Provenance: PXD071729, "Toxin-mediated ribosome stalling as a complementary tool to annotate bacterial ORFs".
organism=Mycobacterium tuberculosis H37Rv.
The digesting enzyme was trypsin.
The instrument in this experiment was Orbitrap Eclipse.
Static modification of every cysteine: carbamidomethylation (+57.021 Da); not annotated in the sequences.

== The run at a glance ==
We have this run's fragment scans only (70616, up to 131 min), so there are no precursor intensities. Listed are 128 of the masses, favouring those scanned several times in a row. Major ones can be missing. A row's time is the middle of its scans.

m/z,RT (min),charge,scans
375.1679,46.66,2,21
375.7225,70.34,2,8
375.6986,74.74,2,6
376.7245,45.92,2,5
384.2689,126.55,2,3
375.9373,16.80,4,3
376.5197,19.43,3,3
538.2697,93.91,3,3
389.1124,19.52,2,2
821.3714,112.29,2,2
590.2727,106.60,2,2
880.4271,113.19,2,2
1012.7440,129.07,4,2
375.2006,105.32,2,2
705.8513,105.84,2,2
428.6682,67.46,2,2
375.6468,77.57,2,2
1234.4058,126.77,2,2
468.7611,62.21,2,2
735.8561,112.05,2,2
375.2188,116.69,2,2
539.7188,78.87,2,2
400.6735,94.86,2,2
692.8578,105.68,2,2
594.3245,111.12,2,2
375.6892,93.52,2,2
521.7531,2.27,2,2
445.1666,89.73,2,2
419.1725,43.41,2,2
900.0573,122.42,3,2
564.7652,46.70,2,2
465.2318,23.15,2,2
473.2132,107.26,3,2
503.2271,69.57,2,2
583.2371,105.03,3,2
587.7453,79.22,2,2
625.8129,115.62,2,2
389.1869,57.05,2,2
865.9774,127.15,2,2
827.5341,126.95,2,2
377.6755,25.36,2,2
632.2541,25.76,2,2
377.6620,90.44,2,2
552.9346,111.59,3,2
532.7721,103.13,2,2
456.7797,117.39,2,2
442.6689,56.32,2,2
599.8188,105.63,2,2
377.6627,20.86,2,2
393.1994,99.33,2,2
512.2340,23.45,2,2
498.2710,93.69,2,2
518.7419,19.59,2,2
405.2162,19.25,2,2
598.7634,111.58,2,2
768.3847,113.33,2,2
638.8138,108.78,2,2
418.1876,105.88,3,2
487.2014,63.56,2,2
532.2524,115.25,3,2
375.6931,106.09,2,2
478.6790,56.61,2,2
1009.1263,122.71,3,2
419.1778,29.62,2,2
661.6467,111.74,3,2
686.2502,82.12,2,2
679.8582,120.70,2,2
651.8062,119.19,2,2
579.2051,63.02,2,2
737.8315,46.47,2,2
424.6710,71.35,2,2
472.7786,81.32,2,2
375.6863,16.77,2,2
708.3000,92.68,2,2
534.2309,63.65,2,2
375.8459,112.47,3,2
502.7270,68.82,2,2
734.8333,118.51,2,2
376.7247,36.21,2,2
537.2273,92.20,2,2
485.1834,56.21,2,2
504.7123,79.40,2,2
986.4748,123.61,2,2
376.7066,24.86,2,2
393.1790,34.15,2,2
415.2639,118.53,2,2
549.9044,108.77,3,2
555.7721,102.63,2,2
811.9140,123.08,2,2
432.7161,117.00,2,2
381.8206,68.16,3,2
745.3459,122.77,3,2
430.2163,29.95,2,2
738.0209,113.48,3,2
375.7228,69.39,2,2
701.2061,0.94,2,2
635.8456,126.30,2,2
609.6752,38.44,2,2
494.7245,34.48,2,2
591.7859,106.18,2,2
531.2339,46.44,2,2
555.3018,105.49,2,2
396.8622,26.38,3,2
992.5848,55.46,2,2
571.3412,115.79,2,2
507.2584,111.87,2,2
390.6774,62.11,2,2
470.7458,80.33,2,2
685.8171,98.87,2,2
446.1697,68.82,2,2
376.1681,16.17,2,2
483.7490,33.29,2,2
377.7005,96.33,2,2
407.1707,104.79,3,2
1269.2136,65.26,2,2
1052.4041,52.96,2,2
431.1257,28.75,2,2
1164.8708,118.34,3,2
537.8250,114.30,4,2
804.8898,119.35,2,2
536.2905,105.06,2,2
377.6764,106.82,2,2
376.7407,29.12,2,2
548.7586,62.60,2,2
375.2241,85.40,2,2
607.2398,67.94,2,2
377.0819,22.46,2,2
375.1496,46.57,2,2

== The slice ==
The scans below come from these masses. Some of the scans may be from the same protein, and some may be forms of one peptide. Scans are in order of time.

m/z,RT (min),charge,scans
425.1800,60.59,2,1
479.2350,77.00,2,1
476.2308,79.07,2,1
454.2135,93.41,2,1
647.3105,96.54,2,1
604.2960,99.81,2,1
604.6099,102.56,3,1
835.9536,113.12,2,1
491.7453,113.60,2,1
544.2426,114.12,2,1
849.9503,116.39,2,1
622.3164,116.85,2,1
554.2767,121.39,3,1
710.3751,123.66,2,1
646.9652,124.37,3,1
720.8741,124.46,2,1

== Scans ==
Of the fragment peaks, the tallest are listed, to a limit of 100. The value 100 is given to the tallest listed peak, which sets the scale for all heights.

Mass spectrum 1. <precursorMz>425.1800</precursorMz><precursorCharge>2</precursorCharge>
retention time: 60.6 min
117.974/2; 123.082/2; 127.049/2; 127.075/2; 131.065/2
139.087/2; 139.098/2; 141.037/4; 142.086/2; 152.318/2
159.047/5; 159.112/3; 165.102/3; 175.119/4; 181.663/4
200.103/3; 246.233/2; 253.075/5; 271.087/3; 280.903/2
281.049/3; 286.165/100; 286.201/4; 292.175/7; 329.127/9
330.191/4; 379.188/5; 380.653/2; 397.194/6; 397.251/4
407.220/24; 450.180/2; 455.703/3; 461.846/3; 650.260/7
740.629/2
Hits: {"AQAECDR": "75%"}
Protein: Uncharacterized protein Rv2927c (Rv2927c, P9WL15), if the peptide is right
Assigned peaks:
175.119 y1
200.103 b2
380.653 y6-H2O++
450.180 y3
650.260 y5

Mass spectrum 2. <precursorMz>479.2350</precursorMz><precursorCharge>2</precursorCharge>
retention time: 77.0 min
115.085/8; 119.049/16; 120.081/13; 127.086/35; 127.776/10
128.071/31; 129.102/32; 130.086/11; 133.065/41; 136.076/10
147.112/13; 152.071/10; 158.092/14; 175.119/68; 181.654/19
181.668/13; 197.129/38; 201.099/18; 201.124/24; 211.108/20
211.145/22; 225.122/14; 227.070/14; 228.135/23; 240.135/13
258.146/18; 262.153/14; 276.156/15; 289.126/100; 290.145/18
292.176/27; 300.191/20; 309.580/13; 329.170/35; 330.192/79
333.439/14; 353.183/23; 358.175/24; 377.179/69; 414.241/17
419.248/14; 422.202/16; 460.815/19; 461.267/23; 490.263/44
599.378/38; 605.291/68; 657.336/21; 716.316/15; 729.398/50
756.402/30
Hits: {"[Gln->pyro-Glu]-QLQDLSDR": "99%"}
Protein: Thioesterase TesA (tesA, P9WQD5)
Assigned peaks:
158.092 y1-NH3
175.119 y1
197.129 a2
225.122 b2
290.145 y2
353.183 b3
358.175 y6-H2O++
377.179 y3
490.263 y4
605.291 y5
716.316 y6-NH3

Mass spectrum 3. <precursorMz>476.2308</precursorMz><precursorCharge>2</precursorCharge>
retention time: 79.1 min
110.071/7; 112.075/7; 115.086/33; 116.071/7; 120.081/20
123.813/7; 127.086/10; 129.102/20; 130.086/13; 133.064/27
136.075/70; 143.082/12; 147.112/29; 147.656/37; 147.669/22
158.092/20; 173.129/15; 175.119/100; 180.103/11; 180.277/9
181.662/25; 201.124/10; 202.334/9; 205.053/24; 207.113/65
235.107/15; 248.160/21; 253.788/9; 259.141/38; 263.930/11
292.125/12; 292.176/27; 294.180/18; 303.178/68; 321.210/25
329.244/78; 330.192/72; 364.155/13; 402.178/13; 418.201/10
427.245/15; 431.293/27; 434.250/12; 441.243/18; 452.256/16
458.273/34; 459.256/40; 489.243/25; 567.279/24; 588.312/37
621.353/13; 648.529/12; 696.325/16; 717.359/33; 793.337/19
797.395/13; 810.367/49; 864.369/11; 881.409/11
Hits: {"AYEVADQR": "99%"}
Protein: Bifunctional (p)ppGpp synthase/hydrolase RelA (relA, P9WHG9)
Assigned peaks:
136.075 immonium Y
158.092 y1-NH3
175.119 y1
207.113 a2
235.107 b2
303.178 y2
364.155 b3
418.201 y3
489.243 y4
588.312 y5
717.359 y6

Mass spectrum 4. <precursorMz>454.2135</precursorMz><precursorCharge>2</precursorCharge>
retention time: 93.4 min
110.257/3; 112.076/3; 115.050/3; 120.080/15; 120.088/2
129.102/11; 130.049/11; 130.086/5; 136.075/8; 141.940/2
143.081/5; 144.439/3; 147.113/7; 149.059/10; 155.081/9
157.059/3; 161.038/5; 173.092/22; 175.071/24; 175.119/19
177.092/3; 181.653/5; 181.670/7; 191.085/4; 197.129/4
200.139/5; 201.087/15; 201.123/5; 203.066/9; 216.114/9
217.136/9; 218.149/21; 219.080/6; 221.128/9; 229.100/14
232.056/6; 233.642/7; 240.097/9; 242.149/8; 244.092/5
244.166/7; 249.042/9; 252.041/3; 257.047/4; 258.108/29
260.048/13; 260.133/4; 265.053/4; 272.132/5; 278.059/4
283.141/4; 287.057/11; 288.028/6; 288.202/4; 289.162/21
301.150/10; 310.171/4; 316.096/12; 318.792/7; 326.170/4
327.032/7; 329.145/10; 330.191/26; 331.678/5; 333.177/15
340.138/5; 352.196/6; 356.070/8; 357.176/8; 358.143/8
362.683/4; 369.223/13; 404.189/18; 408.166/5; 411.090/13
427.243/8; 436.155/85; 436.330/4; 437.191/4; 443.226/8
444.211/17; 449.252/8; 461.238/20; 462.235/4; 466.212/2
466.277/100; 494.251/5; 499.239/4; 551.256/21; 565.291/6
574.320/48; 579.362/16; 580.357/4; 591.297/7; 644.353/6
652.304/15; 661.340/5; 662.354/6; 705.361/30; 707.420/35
Hits: {"DSMLQDAK": "99%"}
Protein: Uncharacterized protein Rv2927c (Rv2927c, P9WL15)
Assigned peaks:
129.102 y1-H2O
130.086 y1-NH3
147.113 y1
175.071 a2
200.139 y2-H2O
201.123 y2-NH3
203.066 b2
218.149 y2
316.096 b3-H2O
333.177 y3
443.226 y4-H2O
444.211 y4-NH3
461.238 y4
574.320 y5
705.361 y6
Probably co-isolated: AEGALPPPR/2 at m/z 454.25, with y1 175.119, b2 201.087, b3 258.108, b4 329.145, y3 369.223, y4 466.277, y5 579.362, y7 707.420

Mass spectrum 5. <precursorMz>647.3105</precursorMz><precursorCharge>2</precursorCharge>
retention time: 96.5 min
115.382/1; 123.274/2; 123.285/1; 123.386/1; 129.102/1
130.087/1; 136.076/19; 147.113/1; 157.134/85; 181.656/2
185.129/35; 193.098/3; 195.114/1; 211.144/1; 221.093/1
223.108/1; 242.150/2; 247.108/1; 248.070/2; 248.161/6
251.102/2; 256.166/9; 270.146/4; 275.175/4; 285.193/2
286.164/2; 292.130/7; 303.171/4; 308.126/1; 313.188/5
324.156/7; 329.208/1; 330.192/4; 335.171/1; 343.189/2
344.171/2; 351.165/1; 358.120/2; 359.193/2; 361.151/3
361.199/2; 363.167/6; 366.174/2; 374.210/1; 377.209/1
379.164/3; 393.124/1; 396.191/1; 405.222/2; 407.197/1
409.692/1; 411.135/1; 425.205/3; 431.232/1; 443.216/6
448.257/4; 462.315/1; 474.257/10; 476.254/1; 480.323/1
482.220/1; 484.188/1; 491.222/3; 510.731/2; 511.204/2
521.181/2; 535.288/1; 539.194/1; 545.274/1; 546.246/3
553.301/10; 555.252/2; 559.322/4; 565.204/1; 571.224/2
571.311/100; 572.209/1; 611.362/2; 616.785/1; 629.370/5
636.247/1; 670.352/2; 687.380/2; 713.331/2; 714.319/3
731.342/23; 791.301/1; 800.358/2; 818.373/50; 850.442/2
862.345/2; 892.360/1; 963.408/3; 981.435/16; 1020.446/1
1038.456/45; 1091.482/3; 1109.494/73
Hits: {"AIAGYSCPPETK": "99%"}
Protein: Thioesterase TesA (tesA, P9WQD5)
Assigned peaks:
129.102 y1-H2O
130.087 y1-NH3
136.076 immonium Y
147.113 y1
157.134 a2
185.129 b2
193.098 int. GY-CO
195.114 int. PP
221.093 int. GY
223.108 int. YS-CO
242.150 int. IAG
248.070 int. SC
248.161 y2
251.102 int. YS
256.166 b3
285.193 a4
292.130 int. AGY
308.126 int. GYS
313.188 b4
324.156 int. PPE
359.193 y3-H2O
366.174 y6++
377.209 y3
379.164 int. AGYS
393.124 int. YSC-H2O
409.692 y7++
411.135 int. YSC
425.205 int. PPET
448.257 a5
474.257 y4
476.254 b5
482.220 y8-H2O++
484.188 int. CPPE
491.222 y8++
510.731 y9-H2O++
545.274 b6-H2O
546.246 y10-H2O++
553.301 y5-H2O
555.252 y10++
571.311 y5
713.331 y6-H2O
714.319 y6-NH3
731.342 y6
800.358 y7-H2O
818.373 y7
981.435 y8
1020.446 y9-H2O
1038.456 y9
1091.482 y10-H2O
1109.494 y10

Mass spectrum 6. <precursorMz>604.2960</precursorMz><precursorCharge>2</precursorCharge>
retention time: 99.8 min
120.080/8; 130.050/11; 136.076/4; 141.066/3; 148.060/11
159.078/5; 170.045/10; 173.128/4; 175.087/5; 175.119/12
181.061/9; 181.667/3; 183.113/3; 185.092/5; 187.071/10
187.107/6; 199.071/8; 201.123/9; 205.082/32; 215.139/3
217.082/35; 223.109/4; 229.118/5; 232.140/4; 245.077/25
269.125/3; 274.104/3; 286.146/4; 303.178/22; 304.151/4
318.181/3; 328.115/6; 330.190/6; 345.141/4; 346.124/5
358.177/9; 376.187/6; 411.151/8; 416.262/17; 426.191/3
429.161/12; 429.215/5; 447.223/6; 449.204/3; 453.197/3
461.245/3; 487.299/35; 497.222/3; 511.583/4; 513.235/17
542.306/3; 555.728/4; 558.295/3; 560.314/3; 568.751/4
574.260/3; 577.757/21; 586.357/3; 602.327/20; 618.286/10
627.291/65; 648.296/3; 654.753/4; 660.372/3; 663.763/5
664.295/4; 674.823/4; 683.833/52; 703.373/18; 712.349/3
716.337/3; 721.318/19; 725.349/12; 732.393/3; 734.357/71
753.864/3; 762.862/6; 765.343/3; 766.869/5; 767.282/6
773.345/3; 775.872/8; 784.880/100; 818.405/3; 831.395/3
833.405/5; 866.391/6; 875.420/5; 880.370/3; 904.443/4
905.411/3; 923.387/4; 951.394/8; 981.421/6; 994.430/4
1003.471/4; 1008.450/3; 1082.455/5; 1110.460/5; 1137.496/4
Hits: {"EVFALSEGAVGE": "90%"}
Protein: Probable helicase HelZ (helZ, I6YCF3)
Assigned peaks:
120.080 immonium F
130.050 y1-H2O
148.060 y1
187.071 y2-H2O
201.123 a2
205.082 y2
229.118 b2
304.151 y3
358.177 b3-H2O
376.187 b3
429.215 b4-H2O
447.223 b4
560.314 b5
833.405 b8
904.443 b9

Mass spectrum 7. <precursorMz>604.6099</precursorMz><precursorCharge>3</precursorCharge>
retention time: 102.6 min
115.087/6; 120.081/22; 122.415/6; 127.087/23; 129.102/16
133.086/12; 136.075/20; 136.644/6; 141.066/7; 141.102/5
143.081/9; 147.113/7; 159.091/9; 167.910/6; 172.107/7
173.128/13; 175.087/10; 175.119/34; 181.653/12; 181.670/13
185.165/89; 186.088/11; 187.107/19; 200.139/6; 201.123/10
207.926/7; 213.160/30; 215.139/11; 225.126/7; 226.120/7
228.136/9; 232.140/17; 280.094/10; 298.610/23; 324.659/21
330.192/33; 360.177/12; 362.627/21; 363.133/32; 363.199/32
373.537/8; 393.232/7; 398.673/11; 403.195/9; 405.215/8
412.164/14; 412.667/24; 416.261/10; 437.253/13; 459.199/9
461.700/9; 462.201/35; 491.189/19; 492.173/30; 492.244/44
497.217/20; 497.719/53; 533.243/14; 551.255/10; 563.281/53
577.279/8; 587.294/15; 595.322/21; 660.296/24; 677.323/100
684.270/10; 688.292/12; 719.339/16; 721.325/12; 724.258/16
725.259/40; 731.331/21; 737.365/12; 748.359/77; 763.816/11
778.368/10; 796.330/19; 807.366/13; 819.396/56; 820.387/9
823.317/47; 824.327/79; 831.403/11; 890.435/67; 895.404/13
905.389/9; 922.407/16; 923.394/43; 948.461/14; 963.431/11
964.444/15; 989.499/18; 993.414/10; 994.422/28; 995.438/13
Hits: {"LVSQNEVVAAANAESTR plus an iron(III) ion in place of three protons (+52.911 Da), site not determined": "90%"}
Protein: Uncharacterized protein Rv2927c (Rv2927c, P9WL15)
Assigned peaks:
175.119 y1
185.165 a2
213.160 b2
363.199 y3
492.244 y4
563.281 y5
660.296 y6-NH3
677.323 y6
684.270 y13-NH3++
731.331 y7-NH3
748.359 y7
819.396 y8
823.317 b7
890.435 y9
989.499 y10
993.414 b9

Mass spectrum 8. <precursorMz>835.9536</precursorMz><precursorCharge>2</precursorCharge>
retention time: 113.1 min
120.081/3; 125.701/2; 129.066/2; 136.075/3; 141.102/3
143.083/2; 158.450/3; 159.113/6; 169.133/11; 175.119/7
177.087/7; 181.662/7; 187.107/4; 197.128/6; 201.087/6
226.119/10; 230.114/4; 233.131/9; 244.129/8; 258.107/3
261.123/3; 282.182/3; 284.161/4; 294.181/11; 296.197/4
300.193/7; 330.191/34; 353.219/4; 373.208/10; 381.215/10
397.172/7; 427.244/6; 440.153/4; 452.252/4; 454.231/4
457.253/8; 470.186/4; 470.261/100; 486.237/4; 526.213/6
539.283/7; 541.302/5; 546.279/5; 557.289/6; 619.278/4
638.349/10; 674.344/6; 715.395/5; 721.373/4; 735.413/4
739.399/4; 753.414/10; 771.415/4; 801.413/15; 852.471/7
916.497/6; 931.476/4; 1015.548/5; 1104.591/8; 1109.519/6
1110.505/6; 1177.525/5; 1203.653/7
Hits: {"SVLAGELTVYPAPPVSA": "99%"}
Protein: Uncharacterized protein Rv2597 (Rv2597, P9WL73)
Assigned peaks:
129.066 int. AG
136.075 immonium Y
159.113 a2
169.133 int. PV-CO
177.087 y2
187.107 b2
197.128 int. PV
258.107 int. AGE
261.123 int. YP
282.182 b3-H2O
284.161 int. PVS
294.181 int. PPV
300.193 b3
353.219 b4-H2O
373.208 y4
381.215 int. PPVS
452.252 y5-H2O
470.261 y5
539.283 b6-H2O
541.302 y6
557.289 b6
638.349 y7
753.414 b8-H2O
771.415 b8
801.413 y8
852.471 b9-H2O
1015.548 b10-H2O

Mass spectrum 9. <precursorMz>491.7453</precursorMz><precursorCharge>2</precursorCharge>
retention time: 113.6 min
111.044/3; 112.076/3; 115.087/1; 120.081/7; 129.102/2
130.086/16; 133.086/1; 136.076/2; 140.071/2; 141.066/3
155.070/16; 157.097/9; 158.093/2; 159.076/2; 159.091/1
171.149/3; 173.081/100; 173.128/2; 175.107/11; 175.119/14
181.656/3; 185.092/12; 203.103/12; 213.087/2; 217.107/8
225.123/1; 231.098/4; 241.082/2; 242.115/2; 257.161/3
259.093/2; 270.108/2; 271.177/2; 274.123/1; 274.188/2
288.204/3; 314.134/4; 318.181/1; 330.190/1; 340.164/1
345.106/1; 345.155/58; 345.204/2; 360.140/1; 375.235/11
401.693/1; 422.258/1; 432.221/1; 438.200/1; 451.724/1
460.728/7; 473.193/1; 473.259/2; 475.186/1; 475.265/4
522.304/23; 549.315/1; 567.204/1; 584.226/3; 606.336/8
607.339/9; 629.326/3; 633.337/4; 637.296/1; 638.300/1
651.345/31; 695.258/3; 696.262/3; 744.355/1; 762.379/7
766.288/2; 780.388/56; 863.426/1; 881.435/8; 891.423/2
Hits: {"TTEEFSIR": "99%"}
Protein: Thioesterase TesA (tesA, P9WQD5)
Assigned peaks:
120.081 immonium F
158.093 y1-NH3
175.107 a2
175.119 y1
185.092 b2-H2O
203.103 b2
271.177 y2-NH3
288.204 y2
314.134 b3-H2O
360.140 int. TEE
375.235 y3
432.221 y7-H2O++
522.304 y4
633.337 y5-H2O
651.345 y5
762.379 y6-H2O
780.388 y6
863.426 y7-H2O
881.435 y7

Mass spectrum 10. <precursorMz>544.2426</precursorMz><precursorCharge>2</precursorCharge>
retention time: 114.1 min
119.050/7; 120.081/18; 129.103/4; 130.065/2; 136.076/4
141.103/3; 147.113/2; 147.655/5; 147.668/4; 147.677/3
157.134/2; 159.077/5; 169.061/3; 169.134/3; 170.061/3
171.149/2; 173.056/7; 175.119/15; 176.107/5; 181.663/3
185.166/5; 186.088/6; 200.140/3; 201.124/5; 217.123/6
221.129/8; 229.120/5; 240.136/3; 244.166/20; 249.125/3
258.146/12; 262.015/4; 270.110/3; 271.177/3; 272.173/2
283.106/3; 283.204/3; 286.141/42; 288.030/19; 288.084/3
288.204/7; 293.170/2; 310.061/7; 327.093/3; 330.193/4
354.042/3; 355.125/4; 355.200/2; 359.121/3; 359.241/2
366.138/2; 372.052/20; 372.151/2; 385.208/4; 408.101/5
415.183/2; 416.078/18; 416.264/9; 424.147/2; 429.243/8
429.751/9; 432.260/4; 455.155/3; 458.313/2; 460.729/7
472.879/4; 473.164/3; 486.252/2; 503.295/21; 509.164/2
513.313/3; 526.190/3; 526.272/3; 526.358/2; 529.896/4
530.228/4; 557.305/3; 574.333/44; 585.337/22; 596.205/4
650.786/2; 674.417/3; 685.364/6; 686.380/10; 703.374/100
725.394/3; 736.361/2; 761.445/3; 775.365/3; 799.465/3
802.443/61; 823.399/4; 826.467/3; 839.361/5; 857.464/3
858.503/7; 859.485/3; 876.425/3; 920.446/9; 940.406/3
Hits: {"FTFEM[Oxidation]GDPK": "90%"}
Protein: Bifunctional (p)ppGpp synthase/hydrolase RelA (relA, P9WHG9)
Assigned peaks:
120.081 immonium F
129.103 y1-H2O
147.113 y1
221.129 a2
244.166 y2
249.125 b2
775.365 y7-CH4SO
839.361 y7
940.406 y8
Probably co-isolated: DGLVEASGALR/2 at m/z 544.29, with b2 173.056, y1 175.119, b3 286.141, y2 288.204, y3 359.241, b4 385.208, y4 416.264, y5 503.295, y6 574.333, y7 703.374, y8 802.443

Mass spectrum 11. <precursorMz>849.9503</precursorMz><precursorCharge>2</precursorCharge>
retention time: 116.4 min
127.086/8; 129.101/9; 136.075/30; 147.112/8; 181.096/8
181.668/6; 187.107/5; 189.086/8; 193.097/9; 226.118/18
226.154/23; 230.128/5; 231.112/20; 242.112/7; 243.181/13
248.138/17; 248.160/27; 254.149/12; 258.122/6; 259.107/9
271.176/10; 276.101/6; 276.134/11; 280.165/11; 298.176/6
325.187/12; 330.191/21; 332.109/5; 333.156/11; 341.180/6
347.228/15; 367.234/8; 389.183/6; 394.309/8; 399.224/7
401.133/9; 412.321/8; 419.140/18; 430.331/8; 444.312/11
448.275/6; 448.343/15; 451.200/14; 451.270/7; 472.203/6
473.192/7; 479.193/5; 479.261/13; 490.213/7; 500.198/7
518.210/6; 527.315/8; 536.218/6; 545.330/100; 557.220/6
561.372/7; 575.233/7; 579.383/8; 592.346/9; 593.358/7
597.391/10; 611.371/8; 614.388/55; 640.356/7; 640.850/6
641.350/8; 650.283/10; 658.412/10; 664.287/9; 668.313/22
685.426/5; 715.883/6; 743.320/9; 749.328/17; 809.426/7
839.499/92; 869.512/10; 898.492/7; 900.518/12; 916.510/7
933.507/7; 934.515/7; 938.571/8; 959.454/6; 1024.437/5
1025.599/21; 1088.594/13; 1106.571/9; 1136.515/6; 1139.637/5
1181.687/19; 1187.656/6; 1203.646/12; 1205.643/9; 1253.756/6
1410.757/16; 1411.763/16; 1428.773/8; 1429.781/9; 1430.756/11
Hits: {"STDDVGVSVPGAPGVLTK": "98%"}
Protein: Bifunctional (p)ppGpp synthase/hydrolase RelA (relA, P9WHG9)
Assigned peaks:
129.101 y1-H2O
147.112 y1
189.086 b2
226.118 int. PGA
248.160 y2
254.149 int. VPG
325.187 int. VPGA
332.109 int. TDD
341.180 int. SVPG
367.234 int. PGVL
401.133 b4-H2O
419.140 b4
479.261 int. PGAPGV
490.213 a5
500.198 b5-H2O
518.210 b5
557.220 b6-H2O
575.233 b6
614.388 y6
685.426 y7
743.320 b8-H2O
839.499 y9
938.571 y10
1025.599 y11
1181.687 y13
Probably co-isolated: QFGYGNVM[Oxidation]QIPTVTK/2 at m/z 849.93, with b2 276.134, b3 333.156, y3 347.228, y4 448.275, y5 545.330, y6 658.412, y8 933.507, y11 1203.646

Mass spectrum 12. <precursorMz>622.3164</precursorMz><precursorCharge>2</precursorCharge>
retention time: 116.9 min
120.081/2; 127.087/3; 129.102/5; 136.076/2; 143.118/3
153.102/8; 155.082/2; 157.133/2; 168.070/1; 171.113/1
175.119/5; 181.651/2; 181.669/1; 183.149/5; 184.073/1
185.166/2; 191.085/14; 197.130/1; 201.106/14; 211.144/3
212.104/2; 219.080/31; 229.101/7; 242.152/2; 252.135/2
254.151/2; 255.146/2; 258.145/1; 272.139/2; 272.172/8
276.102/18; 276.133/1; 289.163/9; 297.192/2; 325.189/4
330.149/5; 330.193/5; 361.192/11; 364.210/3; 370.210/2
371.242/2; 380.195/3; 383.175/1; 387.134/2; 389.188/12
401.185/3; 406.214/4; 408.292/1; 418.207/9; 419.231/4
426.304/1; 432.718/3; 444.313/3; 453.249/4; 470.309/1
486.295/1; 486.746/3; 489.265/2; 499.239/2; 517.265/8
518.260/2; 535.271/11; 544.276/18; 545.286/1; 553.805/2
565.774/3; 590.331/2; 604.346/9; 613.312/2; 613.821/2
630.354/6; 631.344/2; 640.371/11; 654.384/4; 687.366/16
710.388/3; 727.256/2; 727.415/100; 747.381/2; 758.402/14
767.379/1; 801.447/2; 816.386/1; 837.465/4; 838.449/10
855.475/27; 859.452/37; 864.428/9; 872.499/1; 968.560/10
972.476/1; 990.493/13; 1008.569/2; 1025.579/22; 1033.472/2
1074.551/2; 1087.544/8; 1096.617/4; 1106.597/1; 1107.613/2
Hits: {"GVPMTAGCVVPR": "99%"}
Protein: Uncharacterized protein Rv2927c (Rv2927c, P9WL15)
Assigned peaks:
129.102 a2
175.119 y1
254.151 b3
255.146 y2-NH3
272.172 y2
330.149 int. PMT
371.242 y3
401.185 int. PMTA
470.309 y4
486.746 y9-H2O++
535.271 y10-H2O++
544.276 y10++
613.312 prec-H2O++
687.366 y6
758.402 y7
859.452 y8
972.476 b10
990.493 y9
1087.544 y10
Probably co-isolated: M[Oxidation]AGLQPLVEGGR/2 at m/z 622.33, with b2 219.080, b3 276.102, y3 289.163, b4 389.188, y4 418.207, y7 727.415, y8 855.475, y9 968.560, y10 1025.579, y11 1096.617

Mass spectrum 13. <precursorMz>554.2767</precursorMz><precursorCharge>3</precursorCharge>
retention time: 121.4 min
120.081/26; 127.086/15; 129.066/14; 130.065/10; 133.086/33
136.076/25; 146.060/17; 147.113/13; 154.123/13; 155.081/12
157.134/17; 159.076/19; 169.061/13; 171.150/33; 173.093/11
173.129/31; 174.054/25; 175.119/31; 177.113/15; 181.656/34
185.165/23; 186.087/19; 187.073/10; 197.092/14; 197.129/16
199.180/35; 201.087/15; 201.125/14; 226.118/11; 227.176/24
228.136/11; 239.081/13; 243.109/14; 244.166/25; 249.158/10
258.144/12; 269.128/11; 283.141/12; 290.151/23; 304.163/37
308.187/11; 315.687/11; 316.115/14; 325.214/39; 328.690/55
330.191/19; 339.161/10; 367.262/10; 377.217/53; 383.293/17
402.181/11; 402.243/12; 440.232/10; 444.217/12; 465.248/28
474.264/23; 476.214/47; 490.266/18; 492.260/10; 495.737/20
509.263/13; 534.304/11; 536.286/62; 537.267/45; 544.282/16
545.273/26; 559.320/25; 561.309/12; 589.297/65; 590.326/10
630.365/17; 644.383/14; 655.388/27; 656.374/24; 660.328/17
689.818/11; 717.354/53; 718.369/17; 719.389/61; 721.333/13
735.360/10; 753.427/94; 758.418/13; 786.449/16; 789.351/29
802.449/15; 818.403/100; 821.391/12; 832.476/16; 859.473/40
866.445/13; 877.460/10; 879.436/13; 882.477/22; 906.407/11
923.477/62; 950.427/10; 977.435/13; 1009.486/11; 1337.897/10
Hits: not identified

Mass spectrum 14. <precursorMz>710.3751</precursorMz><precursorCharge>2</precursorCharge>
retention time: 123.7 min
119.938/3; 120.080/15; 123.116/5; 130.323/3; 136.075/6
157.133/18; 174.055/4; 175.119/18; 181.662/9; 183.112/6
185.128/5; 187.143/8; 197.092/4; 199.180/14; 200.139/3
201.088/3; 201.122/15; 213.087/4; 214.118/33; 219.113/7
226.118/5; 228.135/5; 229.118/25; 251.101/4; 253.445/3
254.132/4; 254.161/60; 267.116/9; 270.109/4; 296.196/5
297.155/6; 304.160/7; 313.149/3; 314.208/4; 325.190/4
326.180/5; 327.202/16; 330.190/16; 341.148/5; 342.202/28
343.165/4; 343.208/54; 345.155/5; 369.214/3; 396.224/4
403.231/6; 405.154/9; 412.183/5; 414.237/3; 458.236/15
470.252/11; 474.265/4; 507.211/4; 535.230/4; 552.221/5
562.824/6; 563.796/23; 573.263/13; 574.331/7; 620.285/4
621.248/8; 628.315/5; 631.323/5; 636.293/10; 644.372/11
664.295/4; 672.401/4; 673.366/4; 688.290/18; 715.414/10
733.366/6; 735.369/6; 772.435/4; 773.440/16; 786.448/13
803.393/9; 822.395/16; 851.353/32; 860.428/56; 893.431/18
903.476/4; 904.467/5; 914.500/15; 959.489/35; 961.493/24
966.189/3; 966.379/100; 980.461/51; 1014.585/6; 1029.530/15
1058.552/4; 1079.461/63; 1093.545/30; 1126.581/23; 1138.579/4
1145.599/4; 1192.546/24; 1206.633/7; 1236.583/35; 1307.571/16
Hits: {"VNILSASVTTSGDR": "99%"}
Protein: Bifunctional (p)ppGpp synthase/hydrolase RelA (relA, P9WHG9)
Assigned peaks:
175.119 y1
197.092 b2-NH3
214.118 b2
327.202 b3
636.293 y6
735.369 y7
822.395 y8
893.431 y9
980.461 y10
1093.545 y11
1206.633 y12
Probably co-isolated: IDIIDYDDDPAR/2 at m/z 710.83, with b2 229.118, b3 342.202, y3 343.208, y4 458.236, y5 573.263, y6 688.290, y7 851.353, y8 966.379, y9 1079.461, y10 1192.546, y11 1307.571

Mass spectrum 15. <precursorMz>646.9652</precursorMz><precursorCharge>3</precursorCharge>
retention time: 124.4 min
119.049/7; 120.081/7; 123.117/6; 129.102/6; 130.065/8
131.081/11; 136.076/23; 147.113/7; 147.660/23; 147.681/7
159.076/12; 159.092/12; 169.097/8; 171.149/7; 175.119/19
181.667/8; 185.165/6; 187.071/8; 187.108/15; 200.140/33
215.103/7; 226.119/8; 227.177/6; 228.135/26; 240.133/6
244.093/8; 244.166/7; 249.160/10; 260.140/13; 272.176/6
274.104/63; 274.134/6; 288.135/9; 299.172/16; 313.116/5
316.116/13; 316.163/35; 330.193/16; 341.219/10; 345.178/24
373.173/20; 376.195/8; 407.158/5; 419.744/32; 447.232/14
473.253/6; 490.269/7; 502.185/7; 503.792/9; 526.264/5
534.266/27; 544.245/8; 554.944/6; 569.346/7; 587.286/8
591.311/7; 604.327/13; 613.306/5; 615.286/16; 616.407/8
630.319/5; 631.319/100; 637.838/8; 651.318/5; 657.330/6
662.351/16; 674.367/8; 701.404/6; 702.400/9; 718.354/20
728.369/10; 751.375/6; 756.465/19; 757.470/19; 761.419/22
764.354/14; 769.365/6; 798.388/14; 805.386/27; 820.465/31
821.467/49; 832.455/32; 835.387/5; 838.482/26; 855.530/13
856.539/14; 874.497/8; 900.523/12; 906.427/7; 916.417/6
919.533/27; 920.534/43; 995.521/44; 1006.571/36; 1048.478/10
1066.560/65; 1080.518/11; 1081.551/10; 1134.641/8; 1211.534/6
Hits: {"ADEWLLYDQSSPSASGGR": "99%"}
Protein: Probable acyl-CoA thioesterase II TesB2 (TEII) (tesB2, I6X4S7)
Assigned peaks:
136.076 immonium Y
159.076 a2
159.092 immonium W
175.119 y1
187.071 b2
316.116 b3
316.163 y7++
376.195 y4
407.158 int. YDQ
447.232 y5
534.266 y6
544.245 int. DEWL
587.286 a5
613.306 y7-H2O
615.286 b5
631.319 y7
718.354 y8
728.369 b6
805.386 y9
916.417 y10-NH3
1048.478 y11
1211.534 y12
Probably co-isolated: NIAYAVATESVR/2 at m/z 647.34, with b2 228.135, b3 299.172, y5 591.311, y6 662.351, y7 761.419, y8 832.455, y9 995.521, y10 1066.560

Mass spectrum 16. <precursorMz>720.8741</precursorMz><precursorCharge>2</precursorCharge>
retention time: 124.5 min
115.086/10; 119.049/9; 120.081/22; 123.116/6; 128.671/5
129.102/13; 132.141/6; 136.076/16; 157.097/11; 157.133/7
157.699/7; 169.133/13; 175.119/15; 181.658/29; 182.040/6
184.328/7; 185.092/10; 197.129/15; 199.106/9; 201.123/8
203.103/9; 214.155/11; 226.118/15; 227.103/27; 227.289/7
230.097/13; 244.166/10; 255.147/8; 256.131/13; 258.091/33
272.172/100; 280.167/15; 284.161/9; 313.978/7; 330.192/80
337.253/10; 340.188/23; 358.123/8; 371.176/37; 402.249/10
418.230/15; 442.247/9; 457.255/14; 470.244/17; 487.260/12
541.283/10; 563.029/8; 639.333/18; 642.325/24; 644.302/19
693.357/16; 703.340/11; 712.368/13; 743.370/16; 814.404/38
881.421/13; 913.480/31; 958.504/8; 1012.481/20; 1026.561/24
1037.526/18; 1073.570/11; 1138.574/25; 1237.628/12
Hits: unknown
Several fragments fit a peptide of similar m/z: GVPCLVAVEQDPR/2 at m/z 720.37, with b2 157.097, y1 175.119, y2 272.172, y5 644.302, y6 743.370, y7 814.404, y8 913.480, y9 1026.561

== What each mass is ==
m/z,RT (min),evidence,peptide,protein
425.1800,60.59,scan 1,AQAECDR (uncertain),"Rv2927c, if the peptide is right"
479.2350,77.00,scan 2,[Gln->pyro-Glu]-QLQDLSDR,tesA
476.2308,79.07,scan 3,AYEVADQR,relA
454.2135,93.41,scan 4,DSMLQDAK,Rv2927c
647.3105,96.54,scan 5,AIAGYSCPPETK,tesA
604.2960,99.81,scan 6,EVFALSEGAVGE,helZ
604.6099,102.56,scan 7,"LVSQNEVVAAANAESTR, carrying an iron(III) ion in place of three protons (+52.911 Da) at an undetermined site",Rv2927c
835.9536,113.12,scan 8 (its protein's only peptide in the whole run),SVLAGELTVYPAPPVSA,Rv2597 (rests on one peptide)
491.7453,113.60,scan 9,TTEEFSIR,tesA
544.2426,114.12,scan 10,FTFEM[Oxidation]GDPK,relA
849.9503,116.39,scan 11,STDDVGVSVPGAPGVLTK,relA
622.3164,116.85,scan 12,GVPMTAGCVVPR,Rv2927c
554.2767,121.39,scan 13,no label,-
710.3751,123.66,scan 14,VNILSASVTTSGDR,relA
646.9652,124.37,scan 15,ADEWLLYDQSSPSASGGR,tesB2
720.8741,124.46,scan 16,no label,-

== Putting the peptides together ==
- Scans 2, 5 and 9: 3 peptides of Thioesterase TesA (tesA, P9WQD5). These scans cover residues 142-149, 184-195 and 223-230 of its 261 residues.
- Scans 3, 10, 11 and 14: 4 peptides of Bifunctional (p)ppGpp synthase/hydrolase RelA (relA, P9WHG9). These scans cover residues 34-41, 586-603, 686-699 and 705-713 of its 738 residues.
- Scans 4, 7 and 12: 3 peptides of Uncharacterized protein Rv2927c (Rv2927c, P9WL15). These scans cover residues 20-31, 60-67 and 172-188 of its 245 residues. Scan 1 may belong here too.